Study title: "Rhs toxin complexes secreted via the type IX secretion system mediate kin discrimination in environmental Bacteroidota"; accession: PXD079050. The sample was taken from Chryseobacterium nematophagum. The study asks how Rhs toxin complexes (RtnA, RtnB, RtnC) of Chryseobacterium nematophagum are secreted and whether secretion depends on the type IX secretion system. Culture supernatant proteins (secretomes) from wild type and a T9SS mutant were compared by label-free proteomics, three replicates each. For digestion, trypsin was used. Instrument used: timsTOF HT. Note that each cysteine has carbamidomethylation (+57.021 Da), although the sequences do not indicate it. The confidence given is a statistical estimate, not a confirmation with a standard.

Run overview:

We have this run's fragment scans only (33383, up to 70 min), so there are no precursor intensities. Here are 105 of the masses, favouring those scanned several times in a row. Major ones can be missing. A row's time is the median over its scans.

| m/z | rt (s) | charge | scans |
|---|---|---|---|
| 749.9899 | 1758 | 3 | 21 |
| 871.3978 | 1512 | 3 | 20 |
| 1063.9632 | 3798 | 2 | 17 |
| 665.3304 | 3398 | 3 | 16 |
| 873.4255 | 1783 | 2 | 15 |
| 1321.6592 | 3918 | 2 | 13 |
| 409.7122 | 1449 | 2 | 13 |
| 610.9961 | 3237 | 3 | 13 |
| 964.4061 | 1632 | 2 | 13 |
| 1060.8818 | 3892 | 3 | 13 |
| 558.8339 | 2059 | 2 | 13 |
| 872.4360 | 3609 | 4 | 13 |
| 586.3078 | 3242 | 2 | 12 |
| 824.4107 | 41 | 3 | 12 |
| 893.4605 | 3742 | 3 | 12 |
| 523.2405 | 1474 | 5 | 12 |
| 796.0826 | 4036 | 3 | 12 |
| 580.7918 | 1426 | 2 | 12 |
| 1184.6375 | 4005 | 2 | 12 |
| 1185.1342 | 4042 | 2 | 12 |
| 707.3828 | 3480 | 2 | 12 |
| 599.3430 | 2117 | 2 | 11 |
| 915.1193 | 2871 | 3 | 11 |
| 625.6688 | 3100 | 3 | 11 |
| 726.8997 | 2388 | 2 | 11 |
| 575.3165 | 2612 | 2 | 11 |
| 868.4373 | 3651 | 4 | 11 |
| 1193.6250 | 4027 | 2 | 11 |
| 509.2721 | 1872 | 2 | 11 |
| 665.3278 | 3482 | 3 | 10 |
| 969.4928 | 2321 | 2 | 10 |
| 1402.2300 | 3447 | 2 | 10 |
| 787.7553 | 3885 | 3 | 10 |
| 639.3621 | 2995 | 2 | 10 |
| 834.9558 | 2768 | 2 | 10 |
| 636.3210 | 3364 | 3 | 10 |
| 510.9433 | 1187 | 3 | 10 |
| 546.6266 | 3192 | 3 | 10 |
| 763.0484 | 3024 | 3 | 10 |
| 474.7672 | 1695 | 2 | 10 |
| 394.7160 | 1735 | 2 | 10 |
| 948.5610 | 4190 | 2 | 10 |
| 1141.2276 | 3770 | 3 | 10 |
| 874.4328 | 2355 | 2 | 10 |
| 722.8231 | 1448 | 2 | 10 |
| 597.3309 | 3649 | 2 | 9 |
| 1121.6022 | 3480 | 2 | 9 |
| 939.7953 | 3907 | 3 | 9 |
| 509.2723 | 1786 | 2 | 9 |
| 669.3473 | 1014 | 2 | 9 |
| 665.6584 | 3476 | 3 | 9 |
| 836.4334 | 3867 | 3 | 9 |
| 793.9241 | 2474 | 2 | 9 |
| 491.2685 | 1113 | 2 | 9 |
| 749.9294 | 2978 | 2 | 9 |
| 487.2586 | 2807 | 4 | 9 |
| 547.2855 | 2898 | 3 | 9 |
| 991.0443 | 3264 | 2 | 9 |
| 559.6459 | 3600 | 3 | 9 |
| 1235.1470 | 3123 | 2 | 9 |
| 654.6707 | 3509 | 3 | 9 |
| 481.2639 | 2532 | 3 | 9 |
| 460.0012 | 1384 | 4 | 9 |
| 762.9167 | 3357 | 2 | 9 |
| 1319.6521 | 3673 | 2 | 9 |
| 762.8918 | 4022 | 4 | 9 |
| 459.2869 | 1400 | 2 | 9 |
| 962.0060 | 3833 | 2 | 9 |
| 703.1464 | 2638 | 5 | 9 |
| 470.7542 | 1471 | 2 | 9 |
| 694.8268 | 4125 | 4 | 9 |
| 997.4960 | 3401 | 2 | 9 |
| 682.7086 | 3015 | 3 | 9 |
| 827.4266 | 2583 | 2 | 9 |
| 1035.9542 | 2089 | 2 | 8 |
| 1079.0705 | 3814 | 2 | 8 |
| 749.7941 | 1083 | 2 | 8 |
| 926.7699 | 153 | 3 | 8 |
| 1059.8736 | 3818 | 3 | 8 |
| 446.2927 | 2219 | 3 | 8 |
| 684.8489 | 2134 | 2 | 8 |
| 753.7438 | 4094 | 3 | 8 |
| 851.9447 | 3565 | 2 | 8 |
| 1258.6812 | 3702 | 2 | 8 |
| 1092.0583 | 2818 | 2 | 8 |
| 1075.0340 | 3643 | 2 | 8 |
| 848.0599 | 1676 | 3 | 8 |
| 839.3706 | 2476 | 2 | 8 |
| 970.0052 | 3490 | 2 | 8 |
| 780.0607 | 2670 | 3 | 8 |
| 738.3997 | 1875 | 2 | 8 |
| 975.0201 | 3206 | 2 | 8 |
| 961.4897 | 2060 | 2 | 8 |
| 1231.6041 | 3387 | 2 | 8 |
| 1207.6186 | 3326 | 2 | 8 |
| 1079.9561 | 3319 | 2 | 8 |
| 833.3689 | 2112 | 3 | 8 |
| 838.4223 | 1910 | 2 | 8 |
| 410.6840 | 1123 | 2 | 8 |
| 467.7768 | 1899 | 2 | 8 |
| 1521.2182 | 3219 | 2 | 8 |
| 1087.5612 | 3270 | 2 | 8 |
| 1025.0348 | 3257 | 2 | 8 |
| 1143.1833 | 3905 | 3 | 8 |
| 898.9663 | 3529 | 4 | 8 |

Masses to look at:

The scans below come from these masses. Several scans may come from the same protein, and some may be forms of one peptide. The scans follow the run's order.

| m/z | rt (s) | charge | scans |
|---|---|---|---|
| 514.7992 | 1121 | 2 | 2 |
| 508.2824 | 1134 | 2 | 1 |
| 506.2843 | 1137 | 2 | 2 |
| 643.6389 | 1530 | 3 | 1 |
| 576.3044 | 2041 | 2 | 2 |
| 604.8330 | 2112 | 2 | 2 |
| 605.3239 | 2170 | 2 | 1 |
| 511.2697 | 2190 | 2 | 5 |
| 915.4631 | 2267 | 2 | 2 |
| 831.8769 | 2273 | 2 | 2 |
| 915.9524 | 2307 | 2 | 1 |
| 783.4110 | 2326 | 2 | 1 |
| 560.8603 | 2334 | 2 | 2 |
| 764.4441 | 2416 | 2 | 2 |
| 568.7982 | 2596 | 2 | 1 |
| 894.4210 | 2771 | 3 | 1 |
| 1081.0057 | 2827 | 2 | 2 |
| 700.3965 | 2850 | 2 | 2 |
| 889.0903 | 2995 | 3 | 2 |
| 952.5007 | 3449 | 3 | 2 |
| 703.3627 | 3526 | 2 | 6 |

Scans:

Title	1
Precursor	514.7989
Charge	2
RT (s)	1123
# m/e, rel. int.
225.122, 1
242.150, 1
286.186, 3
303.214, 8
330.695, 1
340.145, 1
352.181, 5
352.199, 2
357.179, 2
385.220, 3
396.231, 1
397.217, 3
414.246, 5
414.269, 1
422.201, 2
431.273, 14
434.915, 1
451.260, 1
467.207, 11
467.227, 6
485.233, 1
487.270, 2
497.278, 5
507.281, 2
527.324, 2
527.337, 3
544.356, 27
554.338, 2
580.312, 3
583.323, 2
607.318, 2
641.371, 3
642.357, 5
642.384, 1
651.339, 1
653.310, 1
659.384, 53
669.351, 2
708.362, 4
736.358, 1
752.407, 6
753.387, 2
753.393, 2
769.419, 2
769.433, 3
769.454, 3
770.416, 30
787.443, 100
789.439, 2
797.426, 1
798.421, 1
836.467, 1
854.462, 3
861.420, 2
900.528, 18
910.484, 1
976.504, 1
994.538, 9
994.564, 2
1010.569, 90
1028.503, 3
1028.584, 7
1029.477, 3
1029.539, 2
Assignment: QLQDLQKR
ID confidence: almost certain
Assignments: 303.21 y2 +KR; 431.27 y3 +Q; 544.36 y4 +L; 659.38 y5 +D; 787.44 y6 +Q; 900.53 y7 +L; 242.15 b2 +QL; 485.23 b4 +QD; 286.19 y2-NH3; 414.25 y3-NH3; 641.37 y5-H2O; 642.36 y5-NH3; 769.43 y6-H2O; 770.42 y6-NH3; 385.22 y6-H2O++; 225.12 b2-NH3; 352.20 b3-H2O; 467.23 b4-H2O; 580.31 b5-H2O; 708.36 b6-H2O; 836.47 b7-H2O; 1028.58 precursor; 357.18 LQD internal

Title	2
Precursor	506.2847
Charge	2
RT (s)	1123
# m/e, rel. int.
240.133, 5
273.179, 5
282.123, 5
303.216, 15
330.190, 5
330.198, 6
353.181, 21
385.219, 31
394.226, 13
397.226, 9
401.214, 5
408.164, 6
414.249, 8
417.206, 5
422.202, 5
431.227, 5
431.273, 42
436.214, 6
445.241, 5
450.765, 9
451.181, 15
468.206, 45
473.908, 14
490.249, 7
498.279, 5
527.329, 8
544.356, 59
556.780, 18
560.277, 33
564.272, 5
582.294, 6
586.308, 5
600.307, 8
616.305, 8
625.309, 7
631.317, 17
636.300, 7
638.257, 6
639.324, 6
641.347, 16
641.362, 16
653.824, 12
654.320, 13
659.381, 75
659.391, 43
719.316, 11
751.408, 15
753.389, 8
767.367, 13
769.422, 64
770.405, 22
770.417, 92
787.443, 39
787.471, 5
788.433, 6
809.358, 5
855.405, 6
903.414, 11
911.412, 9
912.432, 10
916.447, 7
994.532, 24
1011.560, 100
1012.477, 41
Against scan 1, the neutral mass is about 17.03 Da lighter. Shared peaks include that scan's y2, y3, y4, y5 and y6. Shifted by that mass: that scan's b4 to 468.21.
Assignment: (-17.03)-QLQDLQKR
ID confidence: almost certain
Assignments: 303.22 y2 +KR; 431.27 y3 +Q; 544.36 y4 +L; 659.38 y5 +D; 330.20 y5++; 787.44 y6 +Q; 394.23 y6++; 450.77 y7++ +L; 353.18 b3 +(-17.03)-QLQ; 468.21 b4 +D; 414.25 y3-NH3; 527.33 y4-NH3; 641.36 y5-H2O; 769.42 y6-H2O; 770.42 y6-NH3; 385.22 y6-H2O++; 451.18 b4-NH3; 564.27 b5-NH3; 1011.56 precursor

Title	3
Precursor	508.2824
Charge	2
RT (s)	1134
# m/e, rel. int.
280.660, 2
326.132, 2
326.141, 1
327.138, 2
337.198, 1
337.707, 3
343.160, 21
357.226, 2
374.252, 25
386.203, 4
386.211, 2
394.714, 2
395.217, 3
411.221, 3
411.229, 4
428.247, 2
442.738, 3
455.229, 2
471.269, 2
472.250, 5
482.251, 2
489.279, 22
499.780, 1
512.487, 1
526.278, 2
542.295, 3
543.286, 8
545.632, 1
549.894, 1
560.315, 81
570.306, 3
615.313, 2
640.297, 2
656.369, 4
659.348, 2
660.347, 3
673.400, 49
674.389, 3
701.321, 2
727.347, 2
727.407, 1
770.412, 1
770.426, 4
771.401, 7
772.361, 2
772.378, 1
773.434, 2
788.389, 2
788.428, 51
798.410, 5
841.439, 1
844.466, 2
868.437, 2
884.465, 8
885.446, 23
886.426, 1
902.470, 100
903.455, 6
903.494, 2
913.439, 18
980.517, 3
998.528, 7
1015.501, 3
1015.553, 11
Assignment: INDLADKAR
ID confidence: almost certain
Assignments: 374.25 y3 +KAR; 489.28 y4 +D; 560.32 y5 +A; 280.66 y5++; 673.40 y6 +L; 337.20 y6++; 788.43 y7 +D; 394.71 y7++; 902.47 y8 +N; 343.16 b3 +IND; 770.41 b7; 841.44 b8 +A; 357.23 y3-NH3; 471.27 y4-H2O; 472.25 y4-NH3; 542.30 y5-H2O; 543.29 y5-NH3; 656.37 y6-NH3; 771.40 y7-NH3; 386.20 y7-NH3++; 884.47 y8-H2O; 885.45 y8-NH3; 442.74 y8-H2O++; 326.13 b3-NH3; 1015.55 precursor; 428.25 LADK internal

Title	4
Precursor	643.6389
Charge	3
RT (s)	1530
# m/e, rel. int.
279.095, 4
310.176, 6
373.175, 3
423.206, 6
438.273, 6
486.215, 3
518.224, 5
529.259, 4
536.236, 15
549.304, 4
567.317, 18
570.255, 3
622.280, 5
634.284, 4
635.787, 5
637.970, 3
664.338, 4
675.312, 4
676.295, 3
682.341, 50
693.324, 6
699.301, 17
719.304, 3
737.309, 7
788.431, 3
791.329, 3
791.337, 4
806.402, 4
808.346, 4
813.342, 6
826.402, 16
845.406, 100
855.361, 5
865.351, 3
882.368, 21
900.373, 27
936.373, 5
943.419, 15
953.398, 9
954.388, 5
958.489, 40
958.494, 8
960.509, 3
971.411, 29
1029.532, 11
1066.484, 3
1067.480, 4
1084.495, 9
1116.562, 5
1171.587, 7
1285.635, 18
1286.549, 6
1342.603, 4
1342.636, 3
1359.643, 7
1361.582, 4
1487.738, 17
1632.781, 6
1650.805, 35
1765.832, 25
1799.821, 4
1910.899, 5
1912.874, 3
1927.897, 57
Assignment: YDYKENSALYDEKYK
ID confidence: almost certain
Assignments: 310.18 y2 +YK; 438.27 y3 +K; 567.32 y4 +E; 682.34 y5 +D; 845.41 y6 +Y; 423.21 y6++; 958.49 y7 +L; 1029.53 y8 +A; 1116.56 y9 +S; 1359.64 y11 +EN; 1487.74 y12 +K; 1650.81 y13 +Y; 1765.83 y14 +D; 279.10 b2 +YD; 570.26 b4 +YK; 699.30 b5 +E; 813.34 b6 +N; 900.37 b7 +S; 971.41 b8 +A; 1084.50 b9 +L; 549.30 y4-H2O; 1632.78 y13-H2O; 882.37 b7-H2O; 953.40 b8-H2O; 954.39 b8-NH3; 1066.48 b9-H2O; 737.31 b12-H2O++; 943.42 a8; 373.18 DEK internal; 536.24 DYKE internal; 1067.48 b9-H2O 13C

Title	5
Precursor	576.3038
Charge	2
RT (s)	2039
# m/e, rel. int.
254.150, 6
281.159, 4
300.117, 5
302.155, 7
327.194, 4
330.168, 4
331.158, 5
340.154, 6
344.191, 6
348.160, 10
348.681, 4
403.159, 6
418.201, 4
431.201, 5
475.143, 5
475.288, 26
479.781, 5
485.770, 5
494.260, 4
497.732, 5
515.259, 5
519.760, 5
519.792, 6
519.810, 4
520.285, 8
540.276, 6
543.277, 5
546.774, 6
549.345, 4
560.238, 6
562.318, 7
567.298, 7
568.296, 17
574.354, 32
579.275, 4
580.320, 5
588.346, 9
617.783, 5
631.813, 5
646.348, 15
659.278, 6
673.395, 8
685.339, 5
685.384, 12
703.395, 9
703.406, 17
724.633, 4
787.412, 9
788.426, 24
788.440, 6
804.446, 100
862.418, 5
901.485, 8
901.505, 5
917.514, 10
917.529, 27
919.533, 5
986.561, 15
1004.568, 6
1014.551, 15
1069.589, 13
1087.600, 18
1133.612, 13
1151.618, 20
Assignment: M(+15.99)SLTEVLQSK
ID confidence: almost certain
Assignments: 475.29 y4; 574.35 y5 +V; 703.40 y6 +E; 804.45 y7 +T; 917.53 y8 +L; 1004.57 y9 +S; 348.16 b3 +M(+15.99)SL; 344.19 y3-H2O; 685.38 y6-H2O; 787.41 y7-NH3; 986.56 y9-H2O; 431.20 b4-H2O; 560.24 b5-H2O; 567.30 precursor-H2O++; 330.17 TEV internal

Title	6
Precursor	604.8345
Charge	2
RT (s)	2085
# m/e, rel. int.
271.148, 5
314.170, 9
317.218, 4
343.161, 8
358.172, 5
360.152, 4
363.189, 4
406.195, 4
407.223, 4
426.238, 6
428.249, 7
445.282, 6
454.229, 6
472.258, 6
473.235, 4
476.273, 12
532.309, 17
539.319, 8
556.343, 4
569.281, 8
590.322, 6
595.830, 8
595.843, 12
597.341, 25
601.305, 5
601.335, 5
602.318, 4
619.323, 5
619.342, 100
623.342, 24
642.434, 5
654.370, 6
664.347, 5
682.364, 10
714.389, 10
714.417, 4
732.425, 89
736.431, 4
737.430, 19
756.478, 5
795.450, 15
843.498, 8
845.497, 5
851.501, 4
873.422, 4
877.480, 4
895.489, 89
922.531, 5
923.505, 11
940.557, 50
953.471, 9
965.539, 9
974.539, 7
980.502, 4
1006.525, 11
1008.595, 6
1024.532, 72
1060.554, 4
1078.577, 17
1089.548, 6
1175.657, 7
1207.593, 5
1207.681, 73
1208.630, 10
Assignment: ALEYLSSQGLK
ID confidence: almost certain
Assignments: 317.22 y3 +GLK; 445.28 y4 +Q; 532.31 y5 +S; 619.34 y6 +S; 732.43 y7 +L; 895.49 y8 +Y; 1024.53 y9 +E; 314.17 b3 +ALE; 590.32 b5 +YL; 428.25 y4-NH3; 601.34 y6-H2O; 602.32 y6-NH3; 714.42 y7-H2O; 877.48 y8-H2O; 1006.53 y9-H2O; 595.83 precursor-H2O++; 360.15 SSQG internal; 406.20 LEY internal
Probable co-eluting peptide: KNDIIFLESK, 2+, precursor 603.84. Ions: 358.17 b3; 363.19 y3; 476.27 y4; 623.34 y5; 1078.58 y9

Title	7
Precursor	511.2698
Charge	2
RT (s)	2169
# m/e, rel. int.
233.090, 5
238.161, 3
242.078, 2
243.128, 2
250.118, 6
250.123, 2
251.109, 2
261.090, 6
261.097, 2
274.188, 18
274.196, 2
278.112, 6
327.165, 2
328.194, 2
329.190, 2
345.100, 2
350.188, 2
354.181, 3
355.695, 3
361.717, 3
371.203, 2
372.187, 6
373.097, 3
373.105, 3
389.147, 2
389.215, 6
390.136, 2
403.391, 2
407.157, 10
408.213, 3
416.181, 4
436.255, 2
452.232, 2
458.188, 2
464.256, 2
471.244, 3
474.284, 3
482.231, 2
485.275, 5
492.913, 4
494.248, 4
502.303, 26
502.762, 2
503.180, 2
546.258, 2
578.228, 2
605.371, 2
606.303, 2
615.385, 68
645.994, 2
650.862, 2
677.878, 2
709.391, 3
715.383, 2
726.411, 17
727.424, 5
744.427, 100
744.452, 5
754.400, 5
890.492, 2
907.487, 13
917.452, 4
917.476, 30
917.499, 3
Assignment: NYELIDVR
ID confidence: almost certain
Assignments: 274.19 y2 +VR; 389.22 y3 +D; 502.30 y4 +I; 615.39 y5 +L; 744.43 y6 +E; 907.49 y7 +Y; 278.11 b2 +NY; 407.16 b3 +E; 371.20 y3-H2O; 372.19 y3-NH3; 485.28 y4-NH3; 726.41 y6-H2O; 261.09 b2-NH3; 389.15 b3-H2O; 250.12 a2; 502.76 precursor-NH3++; 471.24 ELID internal

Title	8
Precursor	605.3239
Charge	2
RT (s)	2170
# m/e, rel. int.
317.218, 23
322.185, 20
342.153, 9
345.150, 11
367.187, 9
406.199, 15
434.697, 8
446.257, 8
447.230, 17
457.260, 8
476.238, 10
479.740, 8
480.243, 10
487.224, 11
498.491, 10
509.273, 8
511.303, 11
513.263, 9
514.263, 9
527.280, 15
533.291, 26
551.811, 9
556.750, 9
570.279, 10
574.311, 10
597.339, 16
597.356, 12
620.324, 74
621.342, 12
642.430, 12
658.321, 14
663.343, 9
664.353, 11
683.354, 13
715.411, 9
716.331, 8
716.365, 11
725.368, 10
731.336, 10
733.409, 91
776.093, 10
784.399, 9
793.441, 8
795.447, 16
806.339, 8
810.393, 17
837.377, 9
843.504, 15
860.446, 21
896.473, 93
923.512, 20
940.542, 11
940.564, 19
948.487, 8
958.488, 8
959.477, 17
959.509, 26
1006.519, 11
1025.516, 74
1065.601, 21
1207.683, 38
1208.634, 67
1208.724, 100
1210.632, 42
Relative to scan 6, this peptide measures about 0.98 Da heavier. Recurring here: scan 6's y3. Moved by the same mass: that scan's y4 to 446.26, y5 to 533.29, y6 to 620.32, y7 to 733.41, y8 to 896.47.
Assignment: ALEYLSSQ(+0.98)GLK
ID confidence: almost certain
Assignments: 317.22 y3 +GLK; 446.26 y4 +Q(+0.98); 533.29 y5 +S; 620.32 y6 +S; 733.41 y7 +L; 896.47 y8 +Y; 1025.52 y9 +E; 513.26 y9++; 406.20 LEY internal

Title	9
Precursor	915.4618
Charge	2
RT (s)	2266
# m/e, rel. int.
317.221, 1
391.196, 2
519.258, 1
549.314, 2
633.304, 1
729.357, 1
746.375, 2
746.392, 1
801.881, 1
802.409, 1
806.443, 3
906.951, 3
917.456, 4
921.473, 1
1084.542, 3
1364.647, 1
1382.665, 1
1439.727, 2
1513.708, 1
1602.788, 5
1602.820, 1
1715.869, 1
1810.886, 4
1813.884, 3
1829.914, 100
Assignment: NLYQNIYDKETMIGK
ID confidence: almost certain
Assignments: 317.22 y3 +IGK; 549.31 y5 +TM; 806.44 y7 +KE; 921.47 y8 +D; 1084.54 y9 +Y; 1439.73 y12 +QNI; 1602.79 y13 +Y; 801.88 y13++; 1715.87 y14 +L; 391.20 b3 +NLY; 519.26 b4 +Q; 633.30 b5 +N; 746.38 b6 +I; 1382.67 b11; 1513.71 b12 +M; 729.36 b6-NH3; 1364.65 b11-H2O; 906.95 precursor-NH3++; 1829.91 precursor

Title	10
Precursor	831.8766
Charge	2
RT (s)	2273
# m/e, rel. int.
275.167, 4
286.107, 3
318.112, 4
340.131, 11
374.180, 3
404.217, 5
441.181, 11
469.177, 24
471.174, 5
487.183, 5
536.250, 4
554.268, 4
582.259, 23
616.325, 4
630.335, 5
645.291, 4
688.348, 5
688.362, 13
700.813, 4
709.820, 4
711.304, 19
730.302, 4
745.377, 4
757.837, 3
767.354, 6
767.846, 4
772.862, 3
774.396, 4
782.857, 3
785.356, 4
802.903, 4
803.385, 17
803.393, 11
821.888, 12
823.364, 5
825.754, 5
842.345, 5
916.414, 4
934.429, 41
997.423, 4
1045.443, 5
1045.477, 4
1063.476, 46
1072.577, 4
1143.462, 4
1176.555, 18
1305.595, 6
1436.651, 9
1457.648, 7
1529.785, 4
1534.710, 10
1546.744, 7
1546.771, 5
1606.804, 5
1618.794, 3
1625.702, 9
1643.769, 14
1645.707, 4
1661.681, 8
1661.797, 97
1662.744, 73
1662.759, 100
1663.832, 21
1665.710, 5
Assignment: EPMELEMDGNIEGAK
ID confidence: almost certain
Assignments: 275.17 y3 +GAK; 404.22 y4 +E; 688.36 y7 +GNI; 803.39 y8 +D; 934.43 y9 +M; 1063.48 y10 +E; 1176.56 y11 +L; 1305.60 y12 +E; 1436.65 y13 +M; 767.35 y14++ +P; 487.18 b4; 916.41 y9-H2O; 1045.48 y10-H2O; 709.82 y13-H2O++; 340.13 b3-H2O; 469.18 b4-H2O; 582.26 b5-H2O; 711.30 b6-H2O; 842.35 b7-H2O; 823.36 precursor-NH3++; 1662.74 precursor

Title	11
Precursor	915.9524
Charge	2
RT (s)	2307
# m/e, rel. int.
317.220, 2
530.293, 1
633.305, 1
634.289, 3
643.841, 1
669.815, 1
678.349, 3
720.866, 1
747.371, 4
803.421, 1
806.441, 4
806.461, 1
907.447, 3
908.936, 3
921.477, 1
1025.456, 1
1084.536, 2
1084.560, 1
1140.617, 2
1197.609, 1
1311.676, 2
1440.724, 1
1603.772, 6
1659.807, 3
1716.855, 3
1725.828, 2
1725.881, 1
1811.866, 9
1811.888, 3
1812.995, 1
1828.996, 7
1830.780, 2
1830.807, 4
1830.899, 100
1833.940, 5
Compared with scan 9, the neutral mass is about 0.98 Da heavier. Recurring here: scan 9's y3, y7, y8 and y9. Moved by the same mass: scan 9's b5 to 634.29, b6 to 747.37, y12 to 1440.72, y13 to 1603.77, y14 to 1716.86.
Assignment: NLYQ(+0.98)NIYDKETMIGK
ID confidence: highly likely
Runners-up: NLYQN(+0.98)IYDKETMIGK (less likely)
The fragments leave the site open.
Assignments, taking the likeliest candidate: 317.22 y3 +IGK; 678.35 y6 +ETM; 806.44 y7 +K; 921.48 y8 +D; 1084.54 y9 +Y; 1197.61 y10 +I; 1311.68 y11 +N; 1440.72 y12 +Q(+0.98); 720.87 y12++; 1603.77 y13 +Y; 1716.86 y14 +L; 634.29 b5; 747.37 b6 +I; 1025.46 b8 +YD; 907.45 precursor-NH3++; 1830.90 precursor

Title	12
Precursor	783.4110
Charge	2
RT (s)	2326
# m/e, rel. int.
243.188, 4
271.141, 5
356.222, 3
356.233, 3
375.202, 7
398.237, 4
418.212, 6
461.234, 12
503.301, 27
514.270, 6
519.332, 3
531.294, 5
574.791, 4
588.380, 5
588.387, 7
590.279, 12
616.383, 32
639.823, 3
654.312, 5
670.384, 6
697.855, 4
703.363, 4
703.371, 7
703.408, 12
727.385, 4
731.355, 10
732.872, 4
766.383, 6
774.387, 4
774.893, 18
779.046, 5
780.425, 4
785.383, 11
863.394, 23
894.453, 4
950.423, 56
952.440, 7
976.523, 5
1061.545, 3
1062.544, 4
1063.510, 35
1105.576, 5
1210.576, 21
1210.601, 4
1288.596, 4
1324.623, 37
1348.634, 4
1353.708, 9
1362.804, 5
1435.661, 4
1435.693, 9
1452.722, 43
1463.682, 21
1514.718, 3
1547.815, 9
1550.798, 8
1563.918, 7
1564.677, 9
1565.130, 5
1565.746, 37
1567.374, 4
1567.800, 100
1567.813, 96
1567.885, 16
Assignment: LKNFISCIENEAK
ID confidence: almost certain
Assignments: 461.23 y4; 590.28 y5 +E; 703.36 y6 +I; 863.39 y7 +C; 950.42 y8 +S; 1063.51 y9 +I; 1210.58 y10 +F; 1324.62 y11 +N; 1452.72 y12 +K; 356.23 b3 +LKN; 503.30 b4 +F; 616.38 b5 +I; 703.41 b6 +S; 976.52 b8 +CI; 1105.58 b9 +E; 1348.63 b11 +NE; 654.31 y11-NH3++; 1435.69 y12-NH3; 588.39 a5; 774.39 precursor-H2O++; 774.89 precursor-NH3++; 375.20 NFI internal

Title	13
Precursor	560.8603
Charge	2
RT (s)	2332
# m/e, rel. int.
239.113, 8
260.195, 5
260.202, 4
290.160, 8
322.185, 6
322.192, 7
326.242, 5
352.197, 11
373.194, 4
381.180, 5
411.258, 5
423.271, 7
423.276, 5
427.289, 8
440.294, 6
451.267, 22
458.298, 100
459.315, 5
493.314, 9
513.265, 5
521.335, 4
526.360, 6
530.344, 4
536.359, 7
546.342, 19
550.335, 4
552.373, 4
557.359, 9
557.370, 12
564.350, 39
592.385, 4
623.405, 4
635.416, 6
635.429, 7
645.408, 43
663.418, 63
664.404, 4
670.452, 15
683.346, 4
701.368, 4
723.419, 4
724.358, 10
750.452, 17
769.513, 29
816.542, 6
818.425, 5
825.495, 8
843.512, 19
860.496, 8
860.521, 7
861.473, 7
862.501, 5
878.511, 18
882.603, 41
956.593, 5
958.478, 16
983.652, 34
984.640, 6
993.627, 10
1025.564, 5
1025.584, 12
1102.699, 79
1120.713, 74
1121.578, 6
Assignment: HTLVLVPTLK
ID confidence: almost certain
Assignments: 260.20 y2 +LK; 458.30 y4 +PT; 557.37 y5 +V; 670.45 y6 +L; 769.51 y7 +V; 882.60 y8 +L; 983.65 y9 +T; 239.11 b2 +HT; 352.20 b3 +L; 451.27 b4 +V; 564.35 b5 +L; 663.42 b6 +V; 440.29 y4-H2O; 546.34 b5-H2O; 645.41 b6-H2O; 843.51 b8-H2O; 956.59 b9-H2O; 423.27 a4; 536.36 a5; 635.43 a6; 1120.71 precursor; 326.24 LVL internal; 411.26 LVPT internal; 427.29 TLVL internal

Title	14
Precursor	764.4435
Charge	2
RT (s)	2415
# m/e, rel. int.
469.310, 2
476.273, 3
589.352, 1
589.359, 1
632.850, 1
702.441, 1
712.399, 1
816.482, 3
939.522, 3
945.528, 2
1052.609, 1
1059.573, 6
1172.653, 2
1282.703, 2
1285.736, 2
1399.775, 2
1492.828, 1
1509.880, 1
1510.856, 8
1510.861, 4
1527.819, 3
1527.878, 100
Assignment: KNLLNENILTEVK
ID confidence: almost certain
Assignments: 476.27 y4; 589.36 y5 +L; 702.44 y6 +I; 816.48 y7 +N; 945.53 y8 +E; 1059.57 y9 +N; 1172.65 y10 +L; 1285.74 y11 +L; 1399.78 y12 +N; 469.31 b4; 712.40 b6 +NE; 939.52 b8 +NI; 1052.61 b9 +L; 1282.70 b11 +TE; 632.85 b11-H2O++; 1527.88 precursor

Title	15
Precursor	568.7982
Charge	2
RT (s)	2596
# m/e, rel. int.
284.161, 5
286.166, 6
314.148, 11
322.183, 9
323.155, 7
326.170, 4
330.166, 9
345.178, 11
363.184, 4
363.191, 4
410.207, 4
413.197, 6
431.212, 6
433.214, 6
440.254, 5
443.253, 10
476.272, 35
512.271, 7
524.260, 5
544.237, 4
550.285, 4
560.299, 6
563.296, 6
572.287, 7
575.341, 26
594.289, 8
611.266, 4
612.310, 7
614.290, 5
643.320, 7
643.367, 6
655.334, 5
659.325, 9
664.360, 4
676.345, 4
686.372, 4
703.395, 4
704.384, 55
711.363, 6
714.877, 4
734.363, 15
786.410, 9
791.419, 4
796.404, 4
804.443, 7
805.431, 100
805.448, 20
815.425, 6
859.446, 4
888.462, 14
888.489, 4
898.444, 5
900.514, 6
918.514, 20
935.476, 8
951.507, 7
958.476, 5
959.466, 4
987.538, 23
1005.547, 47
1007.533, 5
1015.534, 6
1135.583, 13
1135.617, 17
Assignment: MSLTEVLQ(+0.98)SK
ID confidence: almost certain
Assignments: 363.18 y3 +Q(+0.98)SK; 476.27 y4 +L; 575.34 y5 +V; 704.38 y6 +E; 805.43 y7 +T; 918.51 y8 +L; 1005.55 y9 +S; 433.21 b4; 345.18 y3-H2O; 686.37 y6-H2O; 987.54 y9-H2O; 330.17 TEV internal; 431.21 SLTE internal; 443.25 LTEV internal

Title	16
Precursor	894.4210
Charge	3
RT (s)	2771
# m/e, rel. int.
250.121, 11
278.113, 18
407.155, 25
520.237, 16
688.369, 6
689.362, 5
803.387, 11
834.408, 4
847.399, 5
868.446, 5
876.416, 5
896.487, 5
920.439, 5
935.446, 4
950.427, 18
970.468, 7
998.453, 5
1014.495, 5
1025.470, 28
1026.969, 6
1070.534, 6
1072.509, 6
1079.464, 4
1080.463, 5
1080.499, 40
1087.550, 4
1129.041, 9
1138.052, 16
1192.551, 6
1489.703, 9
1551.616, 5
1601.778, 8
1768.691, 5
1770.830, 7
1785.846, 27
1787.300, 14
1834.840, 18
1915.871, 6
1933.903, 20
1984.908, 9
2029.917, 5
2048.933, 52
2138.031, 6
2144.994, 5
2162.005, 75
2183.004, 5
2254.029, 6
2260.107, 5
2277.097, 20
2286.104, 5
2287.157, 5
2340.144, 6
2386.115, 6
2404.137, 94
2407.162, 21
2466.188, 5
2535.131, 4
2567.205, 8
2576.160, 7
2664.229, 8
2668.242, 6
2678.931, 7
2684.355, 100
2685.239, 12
Compared with scan 7, this peptide measures about 1659.72 Da heavier. Shared peaks include scan 7's b2 and b3. Moved by the same mass: that scan's y2 to 1933.90 (y17 here), y3 to 2048.93 (y18 here), y4 to 2162.01 (y19 here), y6 to 2404.14 (y21 here), y7 to 2567.21 (y22 here).
Assignment: NYELIDVREPMELEM(+15.99)DGNIEGAK
ID confidence: almost certain
Assignments: 688.37 y7; 803.39 y8 +D; 950.43 y9 +M(+15.99); 1079.46 y10 +E; 1192.55 y11 +L; 1834.84 y16; 1933.90 y17 +V; 2048.93 y18 +D; 2162.01 y19 +I; 1138.05 y20++ +L; 2404.14 y21 +E; 2567.21 y22 +Y; 278.11 b2 +NY; 407.16 b3 +E; 520.24 b4 +L; 1489.70 b12; 2535.13 b22; 1770.83 y16-CH4SO; 1915.87 y17-H2O; 2144.99 y19-NH3; 1072.51 y19-H2O++; 1129.04 y20-H2O++; 2340.14 y21-CH4SO; 2386.12 y21-H2O; 250.12 a2; 1080.46 y10 13C

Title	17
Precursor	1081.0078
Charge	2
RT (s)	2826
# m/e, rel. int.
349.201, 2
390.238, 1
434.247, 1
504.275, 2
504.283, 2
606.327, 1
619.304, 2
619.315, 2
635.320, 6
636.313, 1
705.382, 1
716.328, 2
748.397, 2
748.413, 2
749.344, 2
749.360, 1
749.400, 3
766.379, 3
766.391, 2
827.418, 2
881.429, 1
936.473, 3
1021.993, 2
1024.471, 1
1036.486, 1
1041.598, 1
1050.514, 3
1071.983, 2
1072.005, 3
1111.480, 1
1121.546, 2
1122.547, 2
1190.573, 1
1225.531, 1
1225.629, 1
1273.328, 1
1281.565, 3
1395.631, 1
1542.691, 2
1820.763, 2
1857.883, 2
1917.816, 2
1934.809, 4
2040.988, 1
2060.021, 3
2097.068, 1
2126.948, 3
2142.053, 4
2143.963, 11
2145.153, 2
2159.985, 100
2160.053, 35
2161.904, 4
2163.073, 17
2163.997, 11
Assignment: LLNYDFNCANGMIMNTAAK
ID confidence: almost certain
Assignments: 390.24 y4; 504.28 y5 +N; 635.32 y6 +M; 748.40 y7 +I; 936.47 y9 +GM; 1050.51 y10 +N; 1121.55 y11 +A; 1281.57 y12 +C; 1395.63 y13 +N; 1542.69 y14 +F; 1820.76 y16 +YD; 1934.81 y17 +N; 1024.47 y18++ +L; 504.28 b4; 619.30 b5 +D; 766.38 b6 +F; 1111.48 b9 +NCA; 1225.53 b10 +N; 1917.82 y17-NH3; 749.34 b6-NH3; 1071.98 precursor-H2O++; 1122.55 y11 13C

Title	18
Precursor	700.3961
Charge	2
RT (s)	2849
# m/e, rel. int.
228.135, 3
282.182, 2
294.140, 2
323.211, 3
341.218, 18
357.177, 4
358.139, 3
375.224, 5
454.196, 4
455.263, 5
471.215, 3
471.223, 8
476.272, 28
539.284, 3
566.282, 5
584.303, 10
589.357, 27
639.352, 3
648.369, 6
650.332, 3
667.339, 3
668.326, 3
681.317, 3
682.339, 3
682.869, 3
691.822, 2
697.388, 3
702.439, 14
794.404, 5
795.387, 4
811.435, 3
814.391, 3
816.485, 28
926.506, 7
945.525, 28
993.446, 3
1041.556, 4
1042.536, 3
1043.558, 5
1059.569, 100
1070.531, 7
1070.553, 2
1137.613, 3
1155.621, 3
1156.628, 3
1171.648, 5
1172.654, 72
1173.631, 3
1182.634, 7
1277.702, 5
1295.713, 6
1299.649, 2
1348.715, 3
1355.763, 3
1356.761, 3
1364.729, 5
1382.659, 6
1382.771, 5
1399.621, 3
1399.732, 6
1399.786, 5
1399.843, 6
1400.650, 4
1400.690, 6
Against scan 14, the neutral mass is about 128.09 Da lighter. Recurring here: that scan's y4, y5, y6, y7, y8, y9 and y10. Moved by the same mass: scan 14's b4 to 341.22 (b3 here), b6 to 584.30 (b5 here), b8 to 811.44 (b7 here).
Assignment: NLLNENILTEVK
ID confidence: almost certain
Assignments: 375.22 y3 +EVK; 476.27 y4 +T; 589.36 y5 +L; 702.44 y6 +I; 816.49 y7 +N; 945.53 y8 +E; 1059.57 y9 +N; 1172.65 y10 +L; 228.14 b2 +NL; 341.22 b3 +L; 455.26 b4 +N; 584.30 b5 +E; 811.44 b7 +NI; 1041.56 y9-H2O; 1042.54 y9-NH3; 1155.62 y10-NH3; 323.21 b3-H2O; 681.32 b6-NH3; 794.40 b7-NH3; 1399.79 precursor; 357.18 LNE internal; 358.14 NEN internal; 471.22 LNEN internal; 1156.63 y10-NH3 13C

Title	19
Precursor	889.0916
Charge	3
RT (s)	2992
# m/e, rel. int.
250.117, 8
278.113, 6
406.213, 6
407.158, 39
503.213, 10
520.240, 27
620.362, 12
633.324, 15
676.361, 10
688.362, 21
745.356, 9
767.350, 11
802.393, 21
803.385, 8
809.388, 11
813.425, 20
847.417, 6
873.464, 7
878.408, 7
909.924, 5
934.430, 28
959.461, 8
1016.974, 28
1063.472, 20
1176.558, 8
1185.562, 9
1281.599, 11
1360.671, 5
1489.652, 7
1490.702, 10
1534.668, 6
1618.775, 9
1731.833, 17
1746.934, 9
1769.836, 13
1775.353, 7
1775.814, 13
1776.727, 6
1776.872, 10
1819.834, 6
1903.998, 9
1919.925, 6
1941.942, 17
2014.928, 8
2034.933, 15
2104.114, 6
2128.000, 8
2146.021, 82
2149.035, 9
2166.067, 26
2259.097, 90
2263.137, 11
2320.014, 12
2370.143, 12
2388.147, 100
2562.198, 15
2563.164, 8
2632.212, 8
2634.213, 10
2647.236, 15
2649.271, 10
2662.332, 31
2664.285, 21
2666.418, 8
Compared with scan 16, the neutral mass is about 15.99 Da lighter. Shared peaks include scan 16's b2, b3, b4, y7 and y8. Shifted by that mass: that scan's y9 to 934.43, y10 to 1063.47, y11 to 1176.56, y19 to 2146.02, y21 to 2388.15.
Assignment: NYELIDVREPMELEMDGNIEGAK
ID confidence: almost certain
Assignments: 688.36 y7; 803.39 y8 +D; 934.43 y9 +M; 1063.47 y10 +E; 1176.56 y11 +L; 767.35 y14++ +PME; 909.92 y16++ +RE; 959.46 y17++ +V; 1016.97 y18++ +D; 2146.02 y19 +I; 2259.10 y20 +L; 2388.15 y21 +E; 278.11 b2 +NY; 407.16 b3 +E; 520.24 b4 +L; 633.32 b5 +I; 847.42 b7 +DV; 1360.67 b11; 745.36 b12++ +E; 1731.83 b14 +LE; 2034.93 b17 +MDG; 2014.93 y18-H2O; 2128.00 y19-H2O; 2370.14 y21-H2O; 1185.56 y21-H2O++; 503.21 b4-NH3; 250.12 a2

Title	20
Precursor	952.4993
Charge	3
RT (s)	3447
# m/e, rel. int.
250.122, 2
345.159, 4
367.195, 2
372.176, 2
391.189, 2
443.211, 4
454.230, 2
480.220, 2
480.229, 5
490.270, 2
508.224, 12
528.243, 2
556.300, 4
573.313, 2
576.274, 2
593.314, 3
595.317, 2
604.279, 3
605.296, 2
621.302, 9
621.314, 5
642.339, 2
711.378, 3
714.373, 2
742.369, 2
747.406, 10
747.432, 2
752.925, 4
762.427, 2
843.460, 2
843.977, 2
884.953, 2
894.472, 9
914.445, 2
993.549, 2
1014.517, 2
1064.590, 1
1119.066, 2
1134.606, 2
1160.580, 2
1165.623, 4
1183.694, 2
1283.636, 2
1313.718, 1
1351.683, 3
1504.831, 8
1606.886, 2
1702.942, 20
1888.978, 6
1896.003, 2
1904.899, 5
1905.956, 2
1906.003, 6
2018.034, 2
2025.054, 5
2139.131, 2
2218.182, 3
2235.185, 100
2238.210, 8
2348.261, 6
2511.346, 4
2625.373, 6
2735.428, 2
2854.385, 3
Assignment: no confident match

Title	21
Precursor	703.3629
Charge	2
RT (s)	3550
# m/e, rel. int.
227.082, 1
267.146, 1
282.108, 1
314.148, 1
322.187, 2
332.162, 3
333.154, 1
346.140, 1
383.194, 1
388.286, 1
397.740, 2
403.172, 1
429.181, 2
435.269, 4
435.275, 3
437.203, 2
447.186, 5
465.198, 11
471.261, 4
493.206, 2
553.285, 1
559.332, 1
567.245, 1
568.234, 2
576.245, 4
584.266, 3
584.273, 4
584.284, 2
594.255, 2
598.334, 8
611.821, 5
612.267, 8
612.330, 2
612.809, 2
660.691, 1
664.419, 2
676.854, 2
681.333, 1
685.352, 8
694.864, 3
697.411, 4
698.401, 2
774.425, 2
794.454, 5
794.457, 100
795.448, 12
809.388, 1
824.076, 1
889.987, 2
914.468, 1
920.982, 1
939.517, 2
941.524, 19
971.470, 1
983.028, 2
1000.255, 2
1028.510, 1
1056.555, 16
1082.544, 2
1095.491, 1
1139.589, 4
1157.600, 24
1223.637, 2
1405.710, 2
Assignment: FTTDFPVYLFR
ID confidence: almost certain
Assignments: 322.19 y2 +FR; 435.27 y3 +L; 598.33 y4 +Y; 794.46 y6 +PV; 941.52 y7 +F; 471.26 y7++; 1056.56 y8 +D; 1157.60 y9 +T; 465.20 b4; 612.27 b5 +F; 1139.59 y9-H2O; 332.16 b3-H2O; 447.19 b4-H2O; 594.26 b5-H2O; 437.20 a4; 584.27 a5; 1405.71 precursor

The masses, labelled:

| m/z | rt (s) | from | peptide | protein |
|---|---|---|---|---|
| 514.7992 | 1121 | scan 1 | QLQDLQKR | Uncharacterized protein (A0A3M7L7H2) |
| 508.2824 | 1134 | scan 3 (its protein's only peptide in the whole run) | INDLADKAR | Uncharacterized protein (A0A3M7TH35) (rests on one peptide) |
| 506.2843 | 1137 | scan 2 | (-17.03)-QLQDLQKR | Uncharacterized protein (A0A3M7L7H2) |
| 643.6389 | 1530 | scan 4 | YDYKENSALYDEKYK | Uncharacterized protein (A0A3M7L7H2) |
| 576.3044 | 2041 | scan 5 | M(+15.99)SLTEVLQSK | Rhodanese-like domain-containing protein (A0A3M7L805) |
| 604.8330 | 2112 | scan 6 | ALEYLSSQGLK | Rhodanese-like domain-containing protein (A0A3M7L805) |
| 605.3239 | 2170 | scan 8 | ALEYLSSQ(+0.98)GLK | Rhodanese-like domain-containing protein (A0A3M7L805) |
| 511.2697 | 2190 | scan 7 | NYELIDVR | Rhodanese-like domain-containing protein (A0A3M7L805) |
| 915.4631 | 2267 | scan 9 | NLYQNIYDKETMIGK | Uncharacterized protein (A0A3M7L7H2) |
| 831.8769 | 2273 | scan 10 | EPMELEMDGNIEGAK | Rhodanese-like domain-containing protein (A0A3M7L805) |
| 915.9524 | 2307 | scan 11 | NLYQ(+0.98)NIYDKETMIGK (site uncertain) | Uncharacterized protein (A0A3M7L7H2) |
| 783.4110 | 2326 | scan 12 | LKNFISCIENEAK | Uncharacterized protein (A0A3M7LG06) |
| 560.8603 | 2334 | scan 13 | HTLVLVPTLK | Uncharacterized protein (A0A3M7LG06) |
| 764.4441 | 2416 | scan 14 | KNLLNENILTEVK | Uncharacterized protein (A0A3M7L7H2) |
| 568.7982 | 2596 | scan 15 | MSLTEVLQ(+0.98)SK | Rhodanese-like domain-containing protein (A0A3M7L805) |
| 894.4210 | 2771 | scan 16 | NYELIDVREPMELEM(+15.99)DGNIEGAK | Rhodanese-like domain-containing protein (A0A3M7L805) |
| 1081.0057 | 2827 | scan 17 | LLNYDFNCANGMIMNTAAK | Uncharacterized protein (A0A3M7LG06) |
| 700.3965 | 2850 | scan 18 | NLLNENILTEVK | Uncharacterized protein (A0A3M7L7H2) |
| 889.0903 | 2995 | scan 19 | NYELIDVREPMELEMDGNIEGAK | Rhodanese-like domain-containing protein (A0A3M7L805) |
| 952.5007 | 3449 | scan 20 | unknown | - |
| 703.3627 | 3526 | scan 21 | FTTDFPVYLFR | Uncharacterized protein (A0A3M7L7H2) |

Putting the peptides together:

- Scans 1, 2, 4, 9, 11, 14, 18 and 21: 6 peptides of Uncharacterized protein (D1632_16755, A0A3M7L7H2). These scans cover residues 7-19, 32-46, 58-72 and 90-108 of its 180 residues.
- Scans 5, 6, 7, 8, 10, 15, 16 and 19: 5 peptides of Rhodanese-like domain-containing protein (D1632_14205, A0A3M7L805). These scans cover residues 1-33 and 67-77 of its 99 residues.
- Scans 12, 13 and 17: 3 peptides of Uncharacterized protein (D1632_04535, A0A3M7LG06). These scans cover residues 60-72, 114-123 and 131-149 of its 176 residues.